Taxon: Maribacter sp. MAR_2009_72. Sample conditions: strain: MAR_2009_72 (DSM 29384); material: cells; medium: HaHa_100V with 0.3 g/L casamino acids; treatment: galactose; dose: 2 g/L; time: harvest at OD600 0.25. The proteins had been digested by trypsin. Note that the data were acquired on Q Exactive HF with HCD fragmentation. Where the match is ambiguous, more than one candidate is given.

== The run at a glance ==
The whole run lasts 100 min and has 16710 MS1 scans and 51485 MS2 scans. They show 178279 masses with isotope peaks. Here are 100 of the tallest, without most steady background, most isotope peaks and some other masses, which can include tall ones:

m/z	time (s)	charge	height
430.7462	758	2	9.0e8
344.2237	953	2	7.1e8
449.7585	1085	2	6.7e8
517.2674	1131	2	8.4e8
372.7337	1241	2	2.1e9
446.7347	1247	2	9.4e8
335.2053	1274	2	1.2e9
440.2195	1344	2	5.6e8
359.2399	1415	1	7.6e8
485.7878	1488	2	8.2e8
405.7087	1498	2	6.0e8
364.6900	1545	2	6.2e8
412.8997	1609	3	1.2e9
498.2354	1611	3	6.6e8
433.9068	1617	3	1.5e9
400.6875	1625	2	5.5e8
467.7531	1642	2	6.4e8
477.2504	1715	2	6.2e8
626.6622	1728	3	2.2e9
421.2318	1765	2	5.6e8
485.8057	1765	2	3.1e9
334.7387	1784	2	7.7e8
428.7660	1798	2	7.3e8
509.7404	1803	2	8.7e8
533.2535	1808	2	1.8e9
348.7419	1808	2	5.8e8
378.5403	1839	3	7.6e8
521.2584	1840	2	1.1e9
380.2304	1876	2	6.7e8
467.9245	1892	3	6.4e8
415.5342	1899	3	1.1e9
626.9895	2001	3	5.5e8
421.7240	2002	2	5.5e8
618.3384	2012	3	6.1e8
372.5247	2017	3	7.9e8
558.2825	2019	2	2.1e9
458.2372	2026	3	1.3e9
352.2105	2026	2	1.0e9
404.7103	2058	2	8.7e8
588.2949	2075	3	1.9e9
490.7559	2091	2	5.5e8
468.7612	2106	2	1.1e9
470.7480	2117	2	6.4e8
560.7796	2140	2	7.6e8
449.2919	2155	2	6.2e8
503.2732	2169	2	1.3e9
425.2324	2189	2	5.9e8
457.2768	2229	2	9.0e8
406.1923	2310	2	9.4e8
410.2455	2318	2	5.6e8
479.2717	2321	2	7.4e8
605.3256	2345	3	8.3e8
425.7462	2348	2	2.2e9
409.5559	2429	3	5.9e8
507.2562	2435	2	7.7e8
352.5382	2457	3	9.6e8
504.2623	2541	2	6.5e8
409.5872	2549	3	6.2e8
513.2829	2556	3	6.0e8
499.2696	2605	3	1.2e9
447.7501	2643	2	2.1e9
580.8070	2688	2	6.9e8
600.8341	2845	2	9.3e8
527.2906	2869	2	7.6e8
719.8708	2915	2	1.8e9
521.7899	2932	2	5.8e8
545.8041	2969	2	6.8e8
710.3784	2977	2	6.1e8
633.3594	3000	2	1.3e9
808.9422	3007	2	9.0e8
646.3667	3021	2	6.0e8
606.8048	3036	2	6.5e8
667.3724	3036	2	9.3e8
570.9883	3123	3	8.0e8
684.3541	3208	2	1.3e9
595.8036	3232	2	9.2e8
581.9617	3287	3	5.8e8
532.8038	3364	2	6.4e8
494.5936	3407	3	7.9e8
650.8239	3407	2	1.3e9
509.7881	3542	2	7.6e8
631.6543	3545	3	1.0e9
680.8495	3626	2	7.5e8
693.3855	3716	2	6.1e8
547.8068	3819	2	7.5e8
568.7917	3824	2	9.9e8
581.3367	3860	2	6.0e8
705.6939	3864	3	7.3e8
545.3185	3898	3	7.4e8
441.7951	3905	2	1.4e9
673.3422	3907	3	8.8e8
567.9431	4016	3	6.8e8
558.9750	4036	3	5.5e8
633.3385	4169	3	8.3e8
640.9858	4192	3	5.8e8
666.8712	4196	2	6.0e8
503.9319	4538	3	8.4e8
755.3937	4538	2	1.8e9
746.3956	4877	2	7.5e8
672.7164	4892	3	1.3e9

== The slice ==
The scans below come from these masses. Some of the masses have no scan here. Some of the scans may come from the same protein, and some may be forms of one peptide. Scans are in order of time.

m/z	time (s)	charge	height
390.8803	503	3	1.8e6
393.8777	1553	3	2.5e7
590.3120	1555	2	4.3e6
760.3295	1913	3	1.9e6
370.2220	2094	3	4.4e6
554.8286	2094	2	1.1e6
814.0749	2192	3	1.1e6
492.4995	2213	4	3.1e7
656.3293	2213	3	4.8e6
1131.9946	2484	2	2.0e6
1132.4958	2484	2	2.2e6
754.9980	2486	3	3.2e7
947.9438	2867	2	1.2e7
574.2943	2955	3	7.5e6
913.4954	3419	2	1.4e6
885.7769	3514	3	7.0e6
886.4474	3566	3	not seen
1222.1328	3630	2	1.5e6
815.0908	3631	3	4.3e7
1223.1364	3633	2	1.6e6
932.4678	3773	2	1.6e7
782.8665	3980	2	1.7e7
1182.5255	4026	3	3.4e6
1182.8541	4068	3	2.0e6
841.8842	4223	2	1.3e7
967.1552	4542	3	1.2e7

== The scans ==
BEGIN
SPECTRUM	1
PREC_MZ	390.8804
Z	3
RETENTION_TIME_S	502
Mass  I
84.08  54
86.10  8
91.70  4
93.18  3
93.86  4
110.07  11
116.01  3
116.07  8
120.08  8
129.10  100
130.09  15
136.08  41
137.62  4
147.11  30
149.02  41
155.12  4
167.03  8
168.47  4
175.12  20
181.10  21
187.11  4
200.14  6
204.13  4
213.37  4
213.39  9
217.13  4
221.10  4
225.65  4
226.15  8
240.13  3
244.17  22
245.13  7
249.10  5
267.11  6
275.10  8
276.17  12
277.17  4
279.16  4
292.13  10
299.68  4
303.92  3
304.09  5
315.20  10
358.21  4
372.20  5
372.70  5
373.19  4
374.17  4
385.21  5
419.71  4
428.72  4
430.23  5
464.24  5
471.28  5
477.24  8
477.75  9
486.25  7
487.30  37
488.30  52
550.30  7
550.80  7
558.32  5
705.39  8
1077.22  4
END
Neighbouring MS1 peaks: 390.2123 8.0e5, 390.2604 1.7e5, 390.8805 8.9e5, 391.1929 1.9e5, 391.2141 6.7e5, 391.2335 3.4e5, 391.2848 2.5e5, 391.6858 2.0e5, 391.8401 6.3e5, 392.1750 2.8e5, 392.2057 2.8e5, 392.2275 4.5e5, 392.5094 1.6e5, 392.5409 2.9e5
Best hit: AKEHFKDAPK (99%)
Explained peaks:
| m/z | ion |
|---|---|
| 147.11 | y1 |
| 244.17 | y2 |
| 315.20 | y3 |
| 430.23 | y4 |
| 558.32 | y5 |
| 705.39 | y6 |
| 486.25 | y8²⁺ |
| 550.30 | y9²⁺ |
| 200.14 | b2 |
| 428.72 | b7²⁺ |
| 464.24 | b8²⁺ |
| 129.10 | y1-H2O |
| 130.09 | y1-NH3 |
| 226.15 | y2-H2O |
| 477.24 | y8-H2O²⁺ |
| 419.71 | b7-H2O²⁺ |
| 385.21 | parent-NH3³⁺ |
| 84.08 | imm. K-NH3 |
| 110.07 | imm. H |
| 120.08 | imm. F |
| 477.75 | y8-H2O²⁺+i |

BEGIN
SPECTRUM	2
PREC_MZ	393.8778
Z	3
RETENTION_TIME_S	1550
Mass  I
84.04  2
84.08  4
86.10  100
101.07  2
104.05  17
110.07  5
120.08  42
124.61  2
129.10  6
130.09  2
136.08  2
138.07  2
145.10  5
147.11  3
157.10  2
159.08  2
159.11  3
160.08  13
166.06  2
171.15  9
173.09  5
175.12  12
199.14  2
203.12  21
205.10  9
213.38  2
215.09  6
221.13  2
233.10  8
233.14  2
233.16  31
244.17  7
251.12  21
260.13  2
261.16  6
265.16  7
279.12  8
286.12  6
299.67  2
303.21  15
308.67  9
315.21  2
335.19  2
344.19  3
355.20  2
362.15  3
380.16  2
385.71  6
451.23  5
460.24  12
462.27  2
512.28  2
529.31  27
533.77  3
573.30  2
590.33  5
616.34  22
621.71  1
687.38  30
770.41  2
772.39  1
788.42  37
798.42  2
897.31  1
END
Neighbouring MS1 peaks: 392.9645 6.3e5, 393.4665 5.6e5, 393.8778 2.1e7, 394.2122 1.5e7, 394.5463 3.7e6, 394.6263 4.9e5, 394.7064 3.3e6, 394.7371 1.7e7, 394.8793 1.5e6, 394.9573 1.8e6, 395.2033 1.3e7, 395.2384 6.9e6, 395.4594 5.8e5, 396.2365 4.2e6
Best hit: IFMTASPEKR (99%)
Explained peaks:
| m/z | ion |
|---|---|
| 175.12 | y1 |
| 303.21 | y2 |
| 529.31 | y4 |
| 265.16 | y4²⁺ |
| 616.34 | y5 |
| 308.67 | y5²⁺ |
| 687.38 | y6 |
| 344.19 | y6²⁺ |
| 788.42 | y7 |
| 460.24 | y8²⁺ |
| 533.77 | y9²⁺ |
| 261.16 | b2 |
| 512.28 | y4-NH3 |
| 299.67 | y5-H2O²⁺ |
| 335.19 | y6-H2O²⁺ |
| 770.41 | y7-H2O |
| 385.71 | y7-H2O²⁺ |
| 451.23 | y8-H2O²⁺ |
| 233.16 | a2 |
| 145.10 | internal-TA-CO |
| 159.08 | internal-AS |
| 173.09 | internal-TA |
| 205.10 | internal-MT-CO |
| 215.09 | internal-MT-H2O |
| 233.10 | internal-MT |
| 251.12 | internal-FM-CO |
| 260.13 | internal-TAS |
| 279.12 | internal-FM |
| 355.20 | internal-PEK |
| 362.15 | internal-FMT-H2O |
| 380.16 | internal-FMT |
| 84.04 | imm. E-H2O |
| 84.08 | imm. K-NH3 |
| 86.10 | imm. L/I |
| 104.05 | imm. M |
| 120.08 | imm. F |

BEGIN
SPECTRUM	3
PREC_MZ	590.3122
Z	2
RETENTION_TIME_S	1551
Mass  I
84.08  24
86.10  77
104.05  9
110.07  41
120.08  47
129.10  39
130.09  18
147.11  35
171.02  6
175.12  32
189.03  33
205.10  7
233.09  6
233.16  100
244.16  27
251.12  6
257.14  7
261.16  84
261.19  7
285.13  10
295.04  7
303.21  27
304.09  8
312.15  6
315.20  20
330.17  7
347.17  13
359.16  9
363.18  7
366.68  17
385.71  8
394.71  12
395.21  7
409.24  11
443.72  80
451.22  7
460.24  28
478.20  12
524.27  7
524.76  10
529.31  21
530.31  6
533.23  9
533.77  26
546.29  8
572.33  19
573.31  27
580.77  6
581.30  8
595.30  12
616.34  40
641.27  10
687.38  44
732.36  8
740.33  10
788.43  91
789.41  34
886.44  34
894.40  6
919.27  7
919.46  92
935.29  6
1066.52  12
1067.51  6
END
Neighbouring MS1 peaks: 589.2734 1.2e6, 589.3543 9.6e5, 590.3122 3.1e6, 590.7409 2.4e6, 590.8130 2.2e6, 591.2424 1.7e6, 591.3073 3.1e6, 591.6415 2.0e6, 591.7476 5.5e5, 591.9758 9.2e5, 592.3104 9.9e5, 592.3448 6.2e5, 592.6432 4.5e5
Same neutral mass as scan 2, in a different charge state and at about the same time. Recurring here: scan 2's y1, y2, y4, y5, y6, y7, y8²⁺ and y9²⁺.
Best hit: IFMTASPEKR (99%)
Explained peaks:
| m/z | ion |
|---|---|
| 175.12 | y1 |
| 303.21 | y2 |
| 529.31 | y4 |
| 616.34 | y5 |
| 687.38 | y6 |
| 788.43 | y7 |
| 394.71 | y7²⁺ |
| 919.46 | y8 |
| 460.24 | y8²⁺ |
| 1066.52 | y9 |
| 533.77 | y9²⁺ |
| 261.16 | b2 |
| 385.71 | y7-H2O²⁺ |
| 451.22 | y8-H2O²⁺ |
| 524.76 | y9-H2O²⁺ |
| 233.16 | a2 |
| 581.30 | parent-H2O²⁺ |
| 205.10 | internal-MT-CO |
| 233.09 | internal-MT |
| 84.08 | imm. K-NH3 |
| 86.10 | imm. L/I |
| 104.05 | imm. M |
| 120.08 | imm. F |

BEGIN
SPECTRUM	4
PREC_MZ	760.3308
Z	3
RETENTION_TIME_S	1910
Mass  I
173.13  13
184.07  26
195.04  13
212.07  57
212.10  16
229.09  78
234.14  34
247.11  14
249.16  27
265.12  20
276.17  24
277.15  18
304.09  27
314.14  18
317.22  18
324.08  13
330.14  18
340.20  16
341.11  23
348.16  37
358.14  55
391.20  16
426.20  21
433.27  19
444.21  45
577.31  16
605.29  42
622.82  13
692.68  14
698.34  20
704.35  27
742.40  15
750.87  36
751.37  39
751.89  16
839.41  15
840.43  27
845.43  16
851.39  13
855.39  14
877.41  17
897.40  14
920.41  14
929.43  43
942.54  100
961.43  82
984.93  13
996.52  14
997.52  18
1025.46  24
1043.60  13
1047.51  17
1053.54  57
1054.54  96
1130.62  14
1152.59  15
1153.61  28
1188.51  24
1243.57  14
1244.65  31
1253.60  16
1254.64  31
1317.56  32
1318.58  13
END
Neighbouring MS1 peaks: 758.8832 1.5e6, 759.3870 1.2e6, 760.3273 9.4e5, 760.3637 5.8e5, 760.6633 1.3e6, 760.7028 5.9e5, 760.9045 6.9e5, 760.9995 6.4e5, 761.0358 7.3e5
Best hit: NNEPDTYKEYSSM[Oxidation]VNEQSK (99%)
Explained peaks:
| m/z | ion |
|---|---|
| 234.14 | y2 |
| 605.29 | y5 |
| 704.35 | y6 |
| 851.39 | y7 |
| 426.20 | y7²⁺ |
| 1025.46 | y9 |
| 1188.51 | y10 |
| 1317.56 | y11 |
| 855.39 | y14²⁺ |
| 961.43 | y16²⁺ |
| 229.09 | b2 |
| 358.14 | b3 |
| 920.41 | y8-H2O |
| 929.43 | y16-CH4SO²⁺ |
| 212.07 | b2-NH3 |
| 341.11 | b3-NH3 |
| 330.14 | a3 |
| 314.14 | internal-PDT |

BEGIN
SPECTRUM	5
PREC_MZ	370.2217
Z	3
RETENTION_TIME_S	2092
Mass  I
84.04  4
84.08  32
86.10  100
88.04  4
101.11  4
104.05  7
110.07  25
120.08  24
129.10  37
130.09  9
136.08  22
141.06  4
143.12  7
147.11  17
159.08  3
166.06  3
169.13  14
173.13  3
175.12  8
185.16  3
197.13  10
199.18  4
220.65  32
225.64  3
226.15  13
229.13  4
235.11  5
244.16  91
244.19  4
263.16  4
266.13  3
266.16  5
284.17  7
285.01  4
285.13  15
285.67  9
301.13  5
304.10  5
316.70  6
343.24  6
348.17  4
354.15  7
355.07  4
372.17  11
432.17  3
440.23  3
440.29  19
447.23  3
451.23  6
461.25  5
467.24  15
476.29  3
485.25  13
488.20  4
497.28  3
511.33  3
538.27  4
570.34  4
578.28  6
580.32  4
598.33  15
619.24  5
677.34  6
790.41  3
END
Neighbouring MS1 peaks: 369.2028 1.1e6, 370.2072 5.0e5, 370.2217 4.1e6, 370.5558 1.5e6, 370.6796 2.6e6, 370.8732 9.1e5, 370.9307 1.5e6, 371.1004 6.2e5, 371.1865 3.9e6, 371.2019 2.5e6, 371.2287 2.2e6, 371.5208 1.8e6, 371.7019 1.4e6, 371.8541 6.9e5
Best hit: FHSLLAPVPK (99%)
Explained peaks:
| m/z | ion |
|---|---|
| 147.11 | y1 |
| 244.16 | y2 |
| 343.24 | y3 |
| 440.29 | y4 |
| 220.65 | y4²⁺ |
| 285.13 | b2 |
| 372.17 | b3 |
| 485.25 | b4 |
| 598.33 | b5 |
| 129.10 | y1-H2O |
| 130.09 | y1-NH3 |
| 226.15 | y2-H2O |
| 354.15 | b3-H2O |
| 467.24 | b4-H2O |
| 580.32 | b5-H2O |
| 570.34 | a5 |
| 169.13 | internal-PV-CO |
| 197.13 | internal-PV |
| 84.08 | imm. K-NH3 |
| 86.10 | imm. L/I |
| 101.11 | imm. K |
| 110.07 | imm. H |
| 120.08 | imm. F |

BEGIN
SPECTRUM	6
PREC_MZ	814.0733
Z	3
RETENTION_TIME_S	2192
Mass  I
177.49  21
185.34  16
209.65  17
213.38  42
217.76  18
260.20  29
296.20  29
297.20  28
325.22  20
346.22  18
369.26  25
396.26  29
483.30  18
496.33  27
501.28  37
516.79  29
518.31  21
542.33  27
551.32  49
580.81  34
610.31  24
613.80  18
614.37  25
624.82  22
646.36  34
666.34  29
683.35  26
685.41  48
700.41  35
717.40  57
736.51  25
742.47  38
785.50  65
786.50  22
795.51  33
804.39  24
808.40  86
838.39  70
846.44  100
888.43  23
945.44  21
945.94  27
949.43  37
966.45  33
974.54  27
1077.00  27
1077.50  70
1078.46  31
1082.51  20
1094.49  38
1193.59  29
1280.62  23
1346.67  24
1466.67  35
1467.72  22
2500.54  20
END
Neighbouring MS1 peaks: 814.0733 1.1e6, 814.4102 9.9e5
Best hit: RIVNYAEKGESVQQGDDSGFIK (99%)
Explained peaks:
| m/z | ion |
|---|---|
| 260.20 | y2 |
| 551.32 | y5 |
| 666.34 | y6 |
| 838.39 | y8 |
| 966.45 | y9 |
| 1094.49 | y10 |
| 1193.59 | y11 |
| 1280.62 | y12 |
| 1466.67 | y14 |
| 369.26 | b3 |
| 483.30 | b4 |
| 646.36 | b5 |
| 717.40 | b6 |
| 846.44 | b7 |
| 974.54 | b8 |
| 580.81 | b10²⁺ |
| 945.44 | b17²⁺ |
| 949.43 | y9-NH3 |
| 1077.50 | y10-NH3 |
| 1077.00 | y20-H2O²⁺ |
| 1082.51 | b20-NH3²⁺ |
| 808.40 | parent-NH3³⁺ |

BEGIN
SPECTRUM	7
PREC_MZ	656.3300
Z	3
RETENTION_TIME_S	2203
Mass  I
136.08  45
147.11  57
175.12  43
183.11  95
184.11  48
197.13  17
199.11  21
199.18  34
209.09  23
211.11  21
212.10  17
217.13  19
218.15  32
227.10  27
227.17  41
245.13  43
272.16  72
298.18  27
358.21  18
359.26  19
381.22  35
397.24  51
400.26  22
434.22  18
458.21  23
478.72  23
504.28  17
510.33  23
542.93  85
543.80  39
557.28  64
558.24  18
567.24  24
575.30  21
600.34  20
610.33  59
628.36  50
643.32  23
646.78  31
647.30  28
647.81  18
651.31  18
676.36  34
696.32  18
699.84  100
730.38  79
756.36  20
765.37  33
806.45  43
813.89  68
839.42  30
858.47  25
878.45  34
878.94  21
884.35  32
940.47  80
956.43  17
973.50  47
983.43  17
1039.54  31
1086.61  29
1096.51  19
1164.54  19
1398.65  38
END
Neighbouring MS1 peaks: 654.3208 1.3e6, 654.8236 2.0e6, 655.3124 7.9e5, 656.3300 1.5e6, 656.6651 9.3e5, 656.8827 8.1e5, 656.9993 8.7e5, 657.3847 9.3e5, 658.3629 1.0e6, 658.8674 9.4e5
Best hit: NPPFIPHDENPVGSYKR (90%)
Explained peaks:
| m/z | ion |
|---|---|
| 175.12 | y1 |
| 610.33 | y5 |
| 806.45 | y7 |
| 651.31 | y11²⁺ |
| 699.84 | y12²⁺ |
| 878.45 | y15²⁺ |
| 212.10 | b2 |
| 184.11 | a2 |
| 358.21 | internal-PFI |
| 136.08 | imm. Y |

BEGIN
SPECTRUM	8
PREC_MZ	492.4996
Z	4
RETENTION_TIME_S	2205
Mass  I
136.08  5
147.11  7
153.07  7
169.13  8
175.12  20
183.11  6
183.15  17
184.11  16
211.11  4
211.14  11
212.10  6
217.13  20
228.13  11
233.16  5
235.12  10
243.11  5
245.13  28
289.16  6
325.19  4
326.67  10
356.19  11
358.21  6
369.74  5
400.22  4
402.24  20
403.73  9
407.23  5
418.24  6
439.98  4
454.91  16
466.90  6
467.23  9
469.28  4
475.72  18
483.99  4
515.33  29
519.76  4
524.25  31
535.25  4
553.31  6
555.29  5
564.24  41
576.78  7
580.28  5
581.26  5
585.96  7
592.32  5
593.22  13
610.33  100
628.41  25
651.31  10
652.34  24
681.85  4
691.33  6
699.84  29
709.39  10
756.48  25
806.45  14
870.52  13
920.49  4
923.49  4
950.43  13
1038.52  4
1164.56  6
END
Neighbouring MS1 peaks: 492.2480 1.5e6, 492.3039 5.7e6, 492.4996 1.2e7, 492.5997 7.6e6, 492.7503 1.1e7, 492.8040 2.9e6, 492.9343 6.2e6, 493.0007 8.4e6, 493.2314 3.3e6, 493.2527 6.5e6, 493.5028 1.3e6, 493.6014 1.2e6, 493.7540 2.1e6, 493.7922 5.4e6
The same neutral mass as scan 7, in a different charge state and at about the same time. Shared peaks include scan 7's b2, y1, y5, y7, y11²⁺ and y12²⁺.
Best hit: NPPFIPHDENPVGSYKR (99%)
Explained peaks:
| m/z | ion |
|---|---|
| 175.12 | y1 |
| 553.31 | y4 |
| 610.33 | y5 |
| 709.39 | y6 |
| 806.45 | y7 |
| 403.73 | y7²⁺ |
| 920.49 | y8 |
| 1164.56 | y10 |
| 651.31 | y11²⁺ |
| 699.84 | y12²⁺ |
| 466.90 | y12³⁺ |
| 585.96 | y15³⁺ |
| 212.10 | b2 |
| 524.25 | b9²⁺ |
| 581.26 | b10²⁺ |
| 592.32 | y5-H2O |
| 691.33 | y12-NH3²⁺ |
| 184.11 | a2 |
| 358.21 | internal-PFI |
| 136.08 | imm. Y |
| 467.23 | y12³⁺+i |

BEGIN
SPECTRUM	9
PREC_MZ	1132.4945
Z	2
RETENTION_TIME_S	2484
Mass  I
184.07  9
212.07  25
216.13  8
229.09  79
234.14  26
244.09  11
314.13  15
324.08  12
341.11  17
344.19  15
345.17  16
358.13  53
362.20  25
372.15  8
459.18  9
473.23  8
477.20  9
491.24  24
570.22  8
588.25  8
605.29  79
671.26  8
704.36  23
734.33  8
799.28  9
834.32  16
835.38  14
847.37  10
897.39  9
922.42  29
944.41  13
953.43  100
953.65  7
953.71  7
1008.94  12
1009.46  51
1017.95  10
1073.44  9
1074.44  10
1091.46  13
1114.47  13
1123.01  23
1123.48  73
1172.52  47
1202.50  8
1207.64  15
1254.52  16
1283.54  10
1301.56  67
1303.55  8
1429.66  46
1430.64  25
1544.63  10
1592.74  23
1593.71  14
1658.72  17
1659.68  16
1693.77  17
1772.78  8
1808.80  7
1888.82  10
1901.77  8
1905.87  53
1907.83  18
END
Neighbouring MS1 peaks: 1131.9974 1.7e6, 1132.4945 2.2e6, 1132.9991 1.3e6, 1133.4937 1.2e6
Best hit: NNEPDTYKEYSSMVNEQSK as its M+1 isotope (99%)
Explained peaks:
| m/z | ion |
|---|---|
| 234.14 | y2 |
| 362.20 | y3 |
| 491.24 | y4 |
| 605.29 | y5 |
| 704.36 | y6 |
| 922.42 | y8 |
| 1009.46 | y9 |
| 1172.52 | y10 |
| 1301.56 | y11 |
| 1429.66 | y12 |
| 1592.74 | y13 |
| 1693.77 | y14 |
| 847.37 | y14²⁺ |
| 1808.80 | y15 |
| 1905.87 | y16 |
| 953.43 | y16²⁺ |
| 1017.95 | y17²⁺ |
| 229.09 | b2 |
| 358.13 | b3 |
| 570.22 | b5 |
| 671.26 | b6 |
| 834.32 | b7 |
| 1091.46 | b9 |
| 1254.52 | b10 |
| 1658.72 | b14 |
| 1901.77 | b16 |
| 216.13 | y2-H2O |
| 344.19 | y3-H2O |
| 345.17 | y3-NH3 |
| 473.23 | y4-H2O |
| 588.25 | y5-NH3 |
| 1283.54 | y11-H2O |
| 1888.82 | y16-NH3 |
| 1008.94 | y17-H2O²⁺ |
| 212.07 | b2-NH3 |
| 341.11 | b3-NH3 |
| 944.41 | b8-H2O |
| 1073.44 | b9-H2O |
| 1074.44 | b9-NH3 |
| 1123.48 | parent-NH3²⁺ |
| 244.09 | internal-NE |
| 314.13 | internal-PDT |
| 372.15 | internal-NEQ |
| 459.18 | internal-NEQS |
| 477.20 | internal-PDTY |

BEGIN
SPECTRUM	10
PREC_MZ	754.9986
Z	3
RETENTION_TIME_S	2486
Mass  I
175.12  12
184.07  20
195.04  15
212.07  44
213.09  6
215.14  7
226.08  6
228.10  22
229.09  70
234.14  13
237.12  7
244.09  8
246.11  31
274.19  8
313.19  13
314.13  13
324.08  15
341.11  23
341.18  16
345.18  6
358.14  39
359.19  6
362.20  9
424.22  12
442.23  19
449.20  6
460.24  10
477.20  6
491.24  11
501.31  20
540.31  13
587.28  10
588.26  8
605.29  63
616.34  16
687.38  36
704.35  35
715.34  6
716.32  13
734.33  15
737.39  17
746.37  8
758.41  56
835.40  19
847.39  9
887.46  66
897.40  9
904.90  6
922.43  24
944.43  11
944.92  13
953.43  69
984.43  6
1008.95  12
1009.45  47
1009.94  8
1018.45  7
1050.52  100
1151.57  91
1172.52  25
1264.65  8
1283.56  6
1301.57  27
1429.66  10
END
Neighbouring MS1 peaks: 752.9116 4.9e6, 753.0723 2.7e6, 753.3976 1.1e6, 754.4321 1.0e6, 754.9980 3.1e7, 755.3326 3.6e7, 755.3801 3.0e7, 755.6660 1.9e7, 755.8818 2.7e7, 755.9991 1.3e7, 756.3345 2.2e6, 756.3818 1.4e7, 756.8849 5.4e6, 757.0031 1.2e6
Against scan 4, this peptide measures about 16.00 Da lighter. Recurring here: that scan's b2, b3, y2, y5 and y6. Moved by the same mass, divided by the ion's charge: scan 4's y7 to 835.40, y9 to 1009.45, y10 to 1172.52, y11 to 1301.57, y14²⁺ to 847.39.
Best hit: NNEPDTYKEYSSMVNEQSK (99%)
Explained peaks:
| m/z | ion |
|---|---|
| 234.14 | y2 |
| 362.20 | y3 |
| 491.24 | y4 |
| 605.29 | y5 |
| 704.35 | y6 |
| 835.40 | y7 |
| 922.43 | y8 |
| 1009.45 | y9 |
| 1172.52 | y10 |
| 1301.57 | y11 |
| 1429.66 | y12 |
| 715.34 | y12²⁺ |
| 847.39 | y14²⁺ |
| 904.90 | y15²⁺ |
| 953.43 | y16²⁺ |
| 229.09 | b2 |
| 358.14 | b3 |
| 345.18 | y3-NH3 |
| 237.12 | y4-H2O²⁺ |
| 587.28 | y5-H2O |
| 588.26 | y5-NH3 |
| 1283.56 | y11-H2O |
| 944.43 | y16-H2O²⁺ |
| 944.92 | y16-NH3²⁺ |
| 1008.95 | y17-H2O²⁺ |
| 212.07 | b2-NH3 |
| 341.11 | b3-NH3 |
| 213.09 | internal-PD |
| 226.08 | internal-NE-H2O |
| 244.09 | internal-NE |
| 314.13 | internal-PDT |
| 477.20 | internal-PDTY |
| 734.33 | internal-PDTYKE |
Another precursor seems to contribute: SGTLTYEAADQVVR, 2+, precursor 755.38. Ions: y1 175.12, b3 246.11, y2 274.19, b4 359.19, b5 460.24, y4 501.31, y5 616.34, y6 687.38, y7 758.41, y8 887.46, y9 1050.52, y10 1151.57, y11 1264.65

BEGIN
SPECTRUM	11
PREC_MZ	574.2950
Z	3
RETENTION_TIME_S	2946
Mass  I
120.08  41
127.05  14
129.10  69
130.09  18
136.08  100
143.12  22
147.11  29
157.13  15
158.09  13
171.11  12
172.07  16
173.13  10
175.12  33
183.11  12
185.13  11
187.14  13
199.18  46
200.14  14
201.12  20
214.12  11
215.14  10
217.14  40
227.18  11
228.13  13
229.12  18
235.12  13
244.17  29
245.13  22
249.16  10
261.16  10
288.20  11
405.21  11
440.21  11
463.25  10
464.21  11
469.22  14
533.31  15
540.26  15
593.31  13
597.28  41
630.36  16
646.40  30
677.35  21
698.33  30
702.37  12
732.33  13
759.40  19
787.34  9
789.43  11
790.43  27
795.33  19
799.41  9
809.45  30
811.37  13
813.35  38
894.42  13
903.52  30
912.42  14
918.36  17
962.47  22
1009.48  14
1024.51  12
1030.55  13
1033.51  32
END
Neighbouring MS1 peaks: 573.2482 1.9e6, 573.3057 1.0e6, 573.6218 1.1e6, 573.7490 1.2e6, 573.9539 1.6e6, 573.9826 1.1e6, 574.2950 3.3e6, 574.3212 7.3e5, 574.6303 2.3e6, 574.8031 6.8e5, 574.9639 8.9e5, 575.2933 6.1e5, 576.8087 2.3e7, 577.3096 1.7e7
Best hit: KLQYIYVDTGAMYR (99%)
Explained peaks:
| m/z | ion |
|---|---|
| 175.12 | y1 |
| 469.22 | y3 |
| 235.12 | y3²⁺ |
| 540.26 | y4 |
| 597.28 | y5 |
| 698.33 | y6 |
| 813.35 | y7 |
| 912.42 | y8 |
| 533.31 | b4 |
| 646.40 | b5 |
| 809.45 | b6 |
| 158.09 | y1-NH3 |
| 795.33 | y7-H2O |
| 894.42 | y8-H2O |
| 405.21 | internal-LQY |
| 136.08 | imm. Y |

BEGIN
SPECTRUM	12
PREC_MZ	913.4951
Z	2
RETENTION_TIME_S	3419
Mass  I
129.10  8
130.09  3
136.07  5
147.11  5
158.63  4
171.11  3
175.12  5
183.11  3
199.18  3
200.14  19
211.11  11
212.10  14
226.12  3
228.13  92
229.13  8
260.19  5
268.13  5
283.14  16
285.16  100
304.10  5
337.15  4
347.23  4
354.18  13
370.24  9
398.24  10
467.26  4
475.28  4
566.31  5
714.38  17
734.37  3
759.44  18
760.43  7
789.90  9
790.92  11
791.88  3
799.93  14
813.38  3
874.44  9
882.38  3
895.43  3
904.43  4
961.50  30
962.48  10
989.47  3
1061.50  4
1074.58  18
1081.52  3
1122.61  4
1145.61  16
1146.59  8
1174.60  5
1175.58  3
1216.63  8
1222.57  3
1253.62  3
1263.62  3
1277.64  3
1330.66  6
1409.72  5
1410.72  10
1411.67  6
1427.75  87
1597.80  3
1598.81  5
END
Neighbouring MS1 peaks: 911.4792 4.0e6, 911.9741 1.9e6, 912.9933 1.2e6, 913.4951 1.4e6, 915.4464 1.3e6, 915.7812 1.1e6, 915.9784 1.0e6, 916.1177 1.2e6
Best hit: NLGIPNAALSDGNLQSLK as its M+1 isotope (99%)
Explained peaks:
| m/z | ion |
|---|---|
| 147.11 | y1 |
| 260.19 | y2 |
| 347.23 | y3 |
| 475.28 | y4 |
| 759.44 | y7 |
| 961.50 | y9 |
| 1074.58 | y10 |
| 1145.61 | y11 |
| 1427.75 | y14 |
| 714.38 | y14²⁺ |
| 228.13 | b2 |
| 285.16 | b3 |
| 398.24 | b4 |
| 129.10 | y1-H2O |
| 130.09 | y1-NH3 |
| 1410.72 | y14-NH3 |
| 790.92 | y16-NH3²⁺ |
| 211.11 | b2-NH3 |
| 268.13 | b3-NH3 |
| 200.14 | a2 |
| 171.11 | internal-LG |
| 212.10 | internal-PN |
| 283.14 | internal-PNA |
| 354.18 | internal-PNAA |
| 467.26 | internal-PNAAL |

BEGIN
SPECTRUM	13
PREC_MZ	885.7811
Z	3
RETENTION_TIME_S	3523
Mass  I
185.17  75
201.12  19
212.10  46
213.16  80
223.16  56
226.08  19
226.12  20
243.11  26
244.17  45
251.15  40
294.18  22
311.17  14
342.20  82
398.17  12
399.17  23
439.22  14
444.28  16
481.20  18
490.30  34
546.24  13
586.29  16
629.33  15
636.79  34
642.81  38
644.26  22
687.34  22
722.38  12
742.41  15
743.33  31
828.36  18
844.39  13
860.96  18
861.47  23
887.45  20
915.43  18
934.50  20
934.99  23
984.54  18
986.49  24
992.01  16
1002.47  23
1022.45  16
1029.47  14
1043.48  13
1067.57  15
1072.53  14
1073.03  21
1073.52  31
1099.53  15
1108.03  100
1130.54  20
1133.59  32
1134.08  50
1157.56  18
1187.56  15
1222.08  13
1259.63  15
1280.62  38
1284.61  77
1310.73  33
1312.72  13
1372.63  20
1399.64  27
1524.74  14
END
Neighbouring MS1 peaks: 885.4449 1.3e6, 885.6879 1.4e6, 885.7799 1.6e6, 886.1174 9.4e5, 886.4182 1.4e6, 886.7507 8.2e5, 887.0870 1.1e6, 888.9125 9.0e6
Best hit: LVEVPYLGMEHQSSVTYGNQYLK (90%)
Explained peaks:
| m/z | ion |
|---|---|
| 722.38 | y6 |
| 986.49 | y8 |
| 1259.63 | y11 |
| 1524.74 | y13 |
| 1108.03 | y19²⁺ |
| 1157.56 | y20²⁺ |
| 1222.08 | y21²⁺ |
| 213.16 | b2 |
| 342.20 | b3 |
| 1099.53 | y19-NH3²⁺ |
| 185.17 | a2 |

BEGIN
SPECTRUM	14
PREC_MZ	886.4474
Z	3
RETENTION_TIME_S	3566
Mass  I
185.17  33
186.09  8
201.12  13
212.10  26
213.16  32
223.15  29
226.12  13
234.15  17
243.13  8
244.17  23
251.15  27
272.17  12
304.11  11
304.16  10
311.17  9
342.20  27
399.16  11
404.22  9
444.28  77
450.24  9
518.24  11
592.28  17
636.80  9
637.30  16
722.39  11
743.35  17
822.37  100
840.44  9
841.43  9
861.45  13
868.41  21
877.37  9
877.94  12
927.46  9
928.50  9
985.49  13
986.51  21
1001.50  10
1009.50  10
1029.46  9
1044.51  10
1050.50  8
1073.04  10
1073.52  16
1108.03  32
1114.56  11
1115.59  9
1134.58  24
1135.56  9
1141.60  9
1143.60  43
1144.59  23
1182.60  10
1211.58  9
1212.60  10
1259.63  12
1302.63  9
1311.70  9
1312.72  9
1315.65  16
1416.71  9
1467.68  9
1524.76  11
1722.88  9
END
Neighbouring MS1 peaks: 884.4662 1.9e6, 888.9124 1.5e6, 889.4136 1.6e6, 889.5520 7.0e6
Best hit: LVEVPYLGMEHQSSVTYGNQYLK as its M+2 isotope (90%)
Explained peaks:
| m/z | ion |
|---|---|
| 722.39 | y6 |
| 986.51 | y8 |
| 1259.63 | y11 |
| 1524.76 | y13 |
| 1108.03 | y19²⁺ |
| 213.16 | b2 |
| 342.20 | b3 |
| 868.41 | y7-NH3 |
| 1050.50 | y18-H2O²⁺ |
| 1044.51 | b19-NH3²⁺ |
| 185.17 | a2 |

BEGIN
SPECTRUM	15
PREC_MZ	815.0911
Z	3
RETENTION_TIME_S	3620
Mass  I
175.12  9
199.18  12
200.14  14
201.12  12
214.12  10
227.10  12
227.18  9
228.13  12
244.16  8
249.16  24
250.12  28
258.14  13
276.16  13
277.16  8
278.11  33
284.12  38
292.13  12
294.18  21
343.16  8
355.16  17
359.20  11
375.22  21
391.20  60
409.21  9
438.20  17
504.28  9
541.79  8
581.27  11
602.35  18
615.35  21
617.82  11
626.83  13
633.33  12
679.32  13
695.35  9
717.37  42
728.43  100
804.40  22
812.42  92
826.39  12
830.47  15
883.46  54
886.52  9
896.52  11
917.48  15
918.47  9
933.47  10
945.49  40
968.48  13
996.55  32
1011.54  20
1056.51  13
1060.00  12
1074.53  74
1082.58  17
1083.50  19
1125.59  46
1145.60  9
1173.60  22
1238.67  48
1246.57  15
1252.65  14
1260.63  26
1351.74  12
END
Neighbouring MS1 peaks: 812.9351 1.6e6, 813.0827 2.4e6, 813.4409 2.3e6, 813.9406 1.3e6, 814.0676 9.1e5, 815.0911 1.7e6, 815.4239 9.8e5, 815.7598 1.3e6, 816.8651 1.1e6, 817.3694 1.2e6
Best hit: KTGSQIIPADATSVEDLDNLVEK (99%)
Explained peaks:
| m/z | ion |
|---|---|
| 276.16 | y2 |
| 375.22 | y3 |
| 602.35 | y5 |
| 717.37 | y6 |
| 830.47 | y7 |
| 945.49 | y8 |
| 1074.53 | y9 |
| 1173.60 | y10 |
| 1260.63 | y11 |
| 615.35 | b6 |
| 728.43 | b7 |
| 896.52 | b9 |
| 1011.54 | b10 |
| 1082.58 | b11 |
| 541.79 | b11²⁺ |
| 258.14 | y2-H2O |
| 1056.51 | y9-H2O |
| 1252.65 | b13-H2O |
| 626.83 | b13-H2O²⁺ |
| 1351.74 | b14-H2O |
| 284.12 | internal-PAD |
| 343.16 | internal-LDN |
| 355.16 | internal-PADA |

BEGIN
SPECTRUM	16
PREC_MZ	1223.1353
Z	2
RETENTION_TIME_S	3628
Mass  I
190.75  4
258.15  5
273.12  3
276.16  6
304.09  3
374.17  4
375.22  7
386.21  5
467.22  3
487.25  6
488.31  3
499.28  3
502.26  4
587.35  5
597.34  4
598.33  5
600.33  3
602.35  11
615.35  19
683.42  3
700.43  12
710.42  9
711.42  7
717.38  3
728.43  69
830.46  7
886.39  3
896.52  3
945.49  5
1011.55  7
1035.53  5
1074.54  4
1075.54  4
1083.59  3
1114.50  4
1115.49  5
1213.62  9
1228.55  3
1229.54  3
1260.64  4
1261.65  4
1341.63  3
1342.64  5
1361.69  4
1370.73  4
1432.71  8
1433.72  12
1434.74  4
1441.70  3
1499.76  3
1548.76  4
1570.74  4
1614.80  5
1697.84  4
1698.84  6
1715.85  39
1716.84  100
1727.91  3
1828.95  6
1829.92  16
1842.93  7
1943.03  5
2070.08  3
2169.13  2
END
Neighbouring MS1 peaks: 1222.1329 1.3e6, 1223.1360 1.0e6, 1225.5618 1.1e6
Best hit: KTGSQIIPADATSVEDLDNLVEK as its M+2 isotope (99%)
Explained peaks:
| m/z | ion |
|---|---|
| 276.16 | y2 |
| 375.22 | y3 |
| 488.31 | y4 |
| 602.35 | y5 |
| 717.38 | y6 |
| 830.46 | y7 |
| 945.49 | y8 |
| 1074.54 | y9 |
| 1260.64 | y11 |
| 1361.69 | y12 |
| 1432.71 | y13 |
| 1715.85 | y16 |
| 1828.95 | y17 |
| 2070.08 | y19 |
| 1035.53 | y19²⁺ |
| 502.26 | b5 |
| 615.35 | b6 |
| 728.43 | b7 |
| 896.52 | b9 |
| 1011.55 | b10 |
| 258.15 | y2-H2O |
| 1697.84 | y16-H2O |
| 1698.84 | y16-NH3 |
| 597.34 | b6-H2O |
| 598.33 | b6-NH3 |
| 710.42 | b7-H2O |
| 711.42 | b7-NH3 |
| 1075.54 | b21-H2O²⁺ |
| 587.35 | a6 |
| 700.43 | a7 |
| 1213.62 | parent-NH3²⁺ |
| 273.12 | internal-GSQ |
| 374.17 | internal-TGSQ |
| 386.21 | internal-GSQI |
| 1261.65 | y11+i |
| 1433.72 | y13+i |

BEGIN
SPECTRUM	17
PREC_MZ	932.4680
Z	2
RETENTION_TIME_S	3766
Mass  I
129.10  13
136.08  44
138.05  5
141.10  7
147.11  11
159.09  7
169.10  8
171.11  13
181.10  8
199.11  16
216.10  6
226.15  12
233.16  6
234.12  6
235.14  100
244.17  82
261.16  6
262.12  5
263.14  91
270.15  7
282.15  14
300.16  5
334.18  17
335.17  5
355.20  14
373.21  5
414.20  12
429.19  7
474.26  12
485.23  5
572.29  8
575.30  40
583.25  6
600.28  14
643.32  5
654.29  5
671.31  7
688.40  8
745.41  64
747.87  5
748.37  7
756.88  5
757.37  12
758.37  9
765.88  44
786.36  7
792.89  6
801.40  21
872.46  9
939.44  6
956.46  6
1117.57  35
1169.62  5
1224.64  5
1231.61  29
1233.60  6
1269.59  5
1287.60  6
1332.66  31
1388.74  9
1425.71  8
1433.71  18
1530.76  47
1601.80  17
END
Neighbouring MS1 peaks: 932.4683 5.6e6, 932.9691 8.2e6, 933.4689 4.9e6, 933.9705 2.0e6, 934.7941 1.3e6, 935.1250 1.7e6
Best hit: YVAPTTNWWGITTEPK (99%)
Explained peaks:
| m/z | ion |
|---|---|
| 147.11 | y1 |
| 244.17 | y2 |
| 373.21 | y3 |
| 474.26 | y4 |
| 575.30 | y5 |
| 745.41 | y7 |
| 1117.57 | y9 |
| 1231.61 | y10 |
| 1332.66 | y11 |
| 1433.71 | y12 |
| 1530.76 | y13 |
| 765.88 | y13²⁺ |
| 1601.80 | y14 |
| 801.40 | y14²⁺ |
| 263.14 | b2 |
| 334.18 | b3 |
| 129.10 | y1-H2O |
| 226.15 | y2-H2O |
| 355.20 | y3-H2O |
| 756.88 | y13-H2O²⁺ |
| 757.37 | y13-NH3²⁺ |
| 792.89 | y14-NH3²⁺ |
| 235.14 | a2 |
| 141.10 | internal-AP-CO |
| 169.10 | internal-AP |
| 171.11 | internal-VA |
| 181.10 | internal-PT-H2O |
| 199.11 | internal-PT |
| 216.10 | internal-TN |
| 270.15 | internal-APT |
| 282.15 | internal-PTT-H2O |
| 300.16 | internal-PTT |
| 414.20 | internal-PTTN |
| 600.28 | internal-PTTNW |
| 786.36 | internal-PTTNWW |
| 136.08 | imm. Y |
| 159.09 | imm. W |

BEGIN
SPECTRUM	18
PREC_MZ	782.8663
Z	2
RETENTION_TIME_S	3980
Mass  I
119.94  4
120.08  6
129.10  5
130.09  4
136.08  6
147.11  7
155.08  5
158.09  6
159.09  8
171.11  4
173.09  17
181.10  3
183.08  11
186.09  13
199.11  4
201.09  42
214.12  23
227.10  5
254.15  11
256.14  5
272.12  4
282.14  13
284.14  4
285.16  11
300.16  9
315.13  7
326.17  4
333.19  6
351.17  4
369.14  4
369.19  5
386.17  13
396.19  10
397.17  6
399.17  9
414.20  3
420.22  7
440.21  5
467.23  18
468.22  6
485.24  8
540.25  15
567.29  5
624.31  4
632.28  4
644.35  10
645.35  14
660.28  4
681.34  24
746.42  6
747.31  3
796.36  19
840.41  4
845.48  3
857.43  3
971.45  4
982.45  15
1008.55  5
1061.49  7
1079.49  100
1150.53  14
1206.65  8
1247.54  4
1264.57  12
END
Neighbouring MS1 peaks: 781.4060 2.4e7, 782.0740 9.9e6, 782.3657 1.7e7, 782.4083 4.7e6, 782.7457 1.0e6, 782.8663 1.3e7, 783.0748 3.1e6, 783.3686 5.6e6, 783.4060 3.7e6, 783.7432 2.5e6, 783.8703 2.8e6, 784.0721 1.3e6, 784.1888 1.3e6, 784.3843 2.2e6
Best hit: EAVNAPWDGGFSWK as its M+1 isotope (99%)
Explained peaks:
| m/z | ion |
|---|---|
| 147.11 | y1 |
| 333.19 | y2 |
| 420.22 | y3 |
| 567.29 | y4 |
| 624.31 | y5 |
| 681.34 | y6 |
| 796.36 | y7 |
| 982.45 | y8 |
| 1079.49 | y9 |
| 540.25 | y9²⁺ |
| 1150.53 | y10 |
| 1264.57 | y11 |
| 201.09 | b2 |
| 300.16 | b3 |
| 414.20 | b4 |
| 485.24 | b5 |
| 129.10 | y1-H2O |
| 130.09 | y1-NH3 |
| 1061.49 | y9-H2O |
| 1247.54 | y11-NH3 |
| 183.08 | b2-H2O |
| 282.14 | b3-H2O |
| 396.19 | b4-H2O |
| 397.17 | b4-NH3 |
| 467.23 | b5-H2O |
| 173.09 | a2 |
| 158.09 | internal-NA-CO |
| 171.11 | internal-AV |
| 186.09 | internal-NA |
| 214.12 | internal-VN |
| 256.14 | internal-PW-CO |
| 284.14 | internal-PW |
| 285.16 | internal-AVN |
| 399.17 | internal-PWD |
| 660.28 | internal-PWDGGF |
| 120.08 | imm. F |
| 159.09 | imm. W |

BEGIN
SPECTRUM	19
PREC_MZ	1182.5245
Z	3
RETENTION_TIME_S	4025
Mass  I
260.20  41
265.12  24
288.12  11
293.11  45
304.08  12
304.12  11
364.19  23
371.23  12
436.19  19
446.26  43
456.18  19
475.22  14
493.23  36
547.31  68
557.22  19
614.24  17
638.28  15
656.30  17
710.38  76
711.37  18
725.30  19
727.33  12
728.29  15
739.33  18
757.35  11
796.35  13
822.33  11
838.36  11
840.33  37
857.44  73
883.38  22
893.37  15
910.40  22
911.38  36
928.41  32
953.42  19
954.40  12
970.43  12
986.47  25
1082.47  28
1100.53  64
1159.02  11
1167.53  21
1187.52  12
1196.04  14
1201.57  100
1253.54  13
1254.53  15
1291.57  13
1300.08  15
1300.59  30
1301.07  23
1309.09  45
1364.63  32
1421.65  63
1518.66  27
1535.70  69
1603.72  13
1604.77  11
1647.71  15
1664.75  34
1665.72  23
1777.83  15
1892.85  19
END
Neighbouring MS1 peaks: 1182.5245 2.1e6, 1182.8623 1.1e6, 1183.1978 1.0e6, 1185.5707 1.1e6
Best hit: SIYEYTGNPEGPSQEDLENGYTNEFYTGEIK as its M+1 isotope (99%)
Explained peaks:
| m/z | ion |
|---|---|
| 260.20 | y2 |
| 446.26 | y4 |
| 547.31 | y5 |
| 710.38 | y6 |
| 857.44 | y7 |
| 986.47 | y8 |
| 1100.53 | y9 |
| 1201.57 | y10 |
| 1364.63 | y11 |
| 1421.65 | y12 |
| 1535.70 | y13 |
| 1664.75 | y14 |
| 1777.83 | y15 |
| 1892.85 | y16 |
| 1167.53 | y20²⁺ |
| 1196.04 | y21²⁺ |
| 1309.09 | y23²⁺ |
| 364.19 | b3 |
| 493.23 | b4 |
| 656.30 | b5 |
| 757.35 | b6 |
| 928.41 | b8 |
| 371.23 | y3-H2O |
| 1518.66 | y13-NH3 |
| 1647.71 | y14-NH3 |
| 1159.02 | y20-NH3²⁺ |
| 1187.52 | y21-NH3²⁺ |
| 1300.08 | y23-H2O²⁺ |
| 1300.59 | y23-NH3²⁺ |
| 475.22 | b4-H2O |
| 638.28 | b5-H2O |
| 739.33 | b6-H2O |
| 796.35 | b7-H2O |
| 910.40 | b8-H2O |
| 911.38 | b8-NH3 |
| 1291.57 | b12-NH3 |
| 265.12 | internal-YT |
| 288.12 | internal-TGE |
| 293.11 | internal-YE |
| 436.19 | internal-YTGN |
| 456.18 | internal-YEY |
| 557.22 | internal-YEYT |

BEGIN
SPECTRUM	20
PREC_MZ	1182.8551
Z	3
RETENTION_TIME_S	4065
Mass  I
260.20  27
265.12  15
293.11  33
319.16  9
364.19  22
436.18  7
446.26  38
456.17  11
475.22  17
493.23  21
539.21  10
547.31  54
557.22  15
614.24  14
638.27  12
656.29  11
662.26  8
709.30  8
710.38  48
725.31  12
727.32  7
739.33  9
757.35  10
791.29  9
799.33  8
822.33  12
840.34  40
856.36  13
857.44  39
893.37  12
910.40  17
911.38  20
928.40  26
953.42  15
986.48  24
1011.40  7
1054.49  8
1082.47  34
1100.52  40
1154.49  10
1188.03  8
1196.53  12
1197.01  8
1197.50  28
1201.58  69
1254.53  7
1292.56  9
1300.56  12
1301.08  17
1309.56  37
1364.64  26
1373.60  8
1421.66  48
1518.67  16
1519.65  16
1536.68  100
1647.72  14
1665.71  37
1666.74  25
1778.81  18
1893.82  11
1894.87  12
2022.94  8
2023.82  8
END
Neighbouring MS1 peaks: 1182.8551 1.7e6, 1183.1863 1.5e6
Best hit: SIYEYTGNPEGPSQEDLEN[Deamidated]GYTNEFYTGEIK as its M+1 isotope (90%)
Explained peaks:
| m/z | ion |
|---|---|
| 260.20 | y2 |
| 446.26 | y4 |
| 547.31 | y5 |
| 710.38 | y6 |
| 857.44 | y7 |
| 986.48 | y8 |
| 1100.52 | y9 |
| 1201.58 | y10 |
| 1364.64 | y11 |
| 1421.66 | y12 |
| 1536.68 | y13 |
| 1665.71 | y14 |
| 1778.81 | y15 |
| 1893.82 | y16 |
| 1196.53 | y21²⁺ |
| 1309.56 | y23²⁺ |
| 364.19 | b3 |
| 493.23 | b4 |
| 656.29 | b5 |
| 757.35 | b6 |
| 928.40 | b8 |
| 1154.49 | b10 |
| 1518.67 | y13-H2O |
| 1519.65 | y13-NH3 |
| 1647.72 | y14-H2O |
| 1300.56 | y23-H2O²⁺ |
| 475.22 | b4-H2O |
| 739.33 | b6-H2O |
| 910.40 | b8-H2O |
| 911.38 | b8-NH3 |
| 265.12 | internal-YT |
| 293.11 | internal-YE |
| 436.18 | internal-YTGN |
| 456.17 | internal-YEY |
| 557.22 | internal-YEYT |

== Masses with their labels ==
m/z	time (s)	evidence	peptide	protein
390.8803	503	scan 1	AKEHFKDAPK	Peptidase family M1 (A0ABY0U9D4)
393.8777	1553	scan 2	IFMTASPEKR	cmk
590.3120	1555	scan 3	IFMTASPEKR	cmk
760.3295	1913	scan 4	NNEPDTYKEYSSM[Oxidation]VNEQSK	-
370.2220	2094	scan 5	FHSLLAPVPK	-
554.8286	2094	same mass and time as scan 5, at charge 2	FHSLLAPVPK	-
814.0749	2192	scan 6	RIVNYAEKGESVQQGDDSGFIK	-
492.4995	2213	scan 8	NPPFIPHDENPVGSYKR	-
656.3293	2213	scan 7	NPPFIPHDENPVGSYKR	-
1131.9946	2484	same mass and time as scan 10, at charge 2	NNEPDTYKEYSSMVNEQSK	-
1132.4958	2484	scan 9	NNEPDTYKEYSSMVNEQSK as its M+1 isotope	-
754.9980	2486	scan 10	NNEPDTYKEYSSMVNEQSK	-
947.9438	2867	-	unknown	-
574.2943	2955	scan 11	KLQYIYVDTGAMYR	cmk
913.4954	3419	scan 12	NLGIPNAALSDGNLQSLK as its M+1 isotope	-
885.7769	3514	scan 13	LVEVPYLGMEHQSSVTYGNQYLK	Peptidase family M1 (A0ABY0U9D4)
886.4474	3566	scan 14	LVEVPYLGMEHQSSVTYGNQYLK as its M+2 isotope	Peptidase family M1 (A0ABY0U9D4)
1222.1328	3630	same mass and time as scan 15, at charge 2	KTGSQIIPADATSVEDLDNLVEK	-
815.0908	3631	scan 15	KTGSQIIPADATSVEDLDNLVEK	-
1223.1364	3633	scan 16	KTGSQIIPADATSVEDLDNLVEK as its M+2 isotope	-
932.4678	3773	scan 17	YVAPTTNWWGITTEPK	-
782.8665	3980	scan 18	EAVNAPWDGGFSWK as its M+1 isotope	Peptidase family M1 (A0ABY0U9D4)
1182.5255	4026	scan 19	SIYEYTGNPEGPSQEDLENGYTNEFYTGEIK as its M+1 isotope	-
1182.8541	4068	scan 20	SIYEYTGNPEGPSQEDLEN[Deamidated]GYTNEFYTGEIK as its M+1 isotope	-
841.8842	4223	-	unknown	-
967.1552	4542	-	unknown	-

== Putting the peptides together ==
- Scans 1, 13, 14 and 18: 3 peptides of Peptidase family M1 (SAMN05192545_1022, A0ABY0U9D4, Maribacter dokdonensis). These scans cover residues 128-141, 252-261 and 282-304 of its 535 residues.
- Scans 2, 3 and 11: 2 peptides of Cytidylate kinase (cmk, A0ABY0U418, Maribacter dokdonensis). These scans cover residues 26-39 and 148-157 of its 231 residues.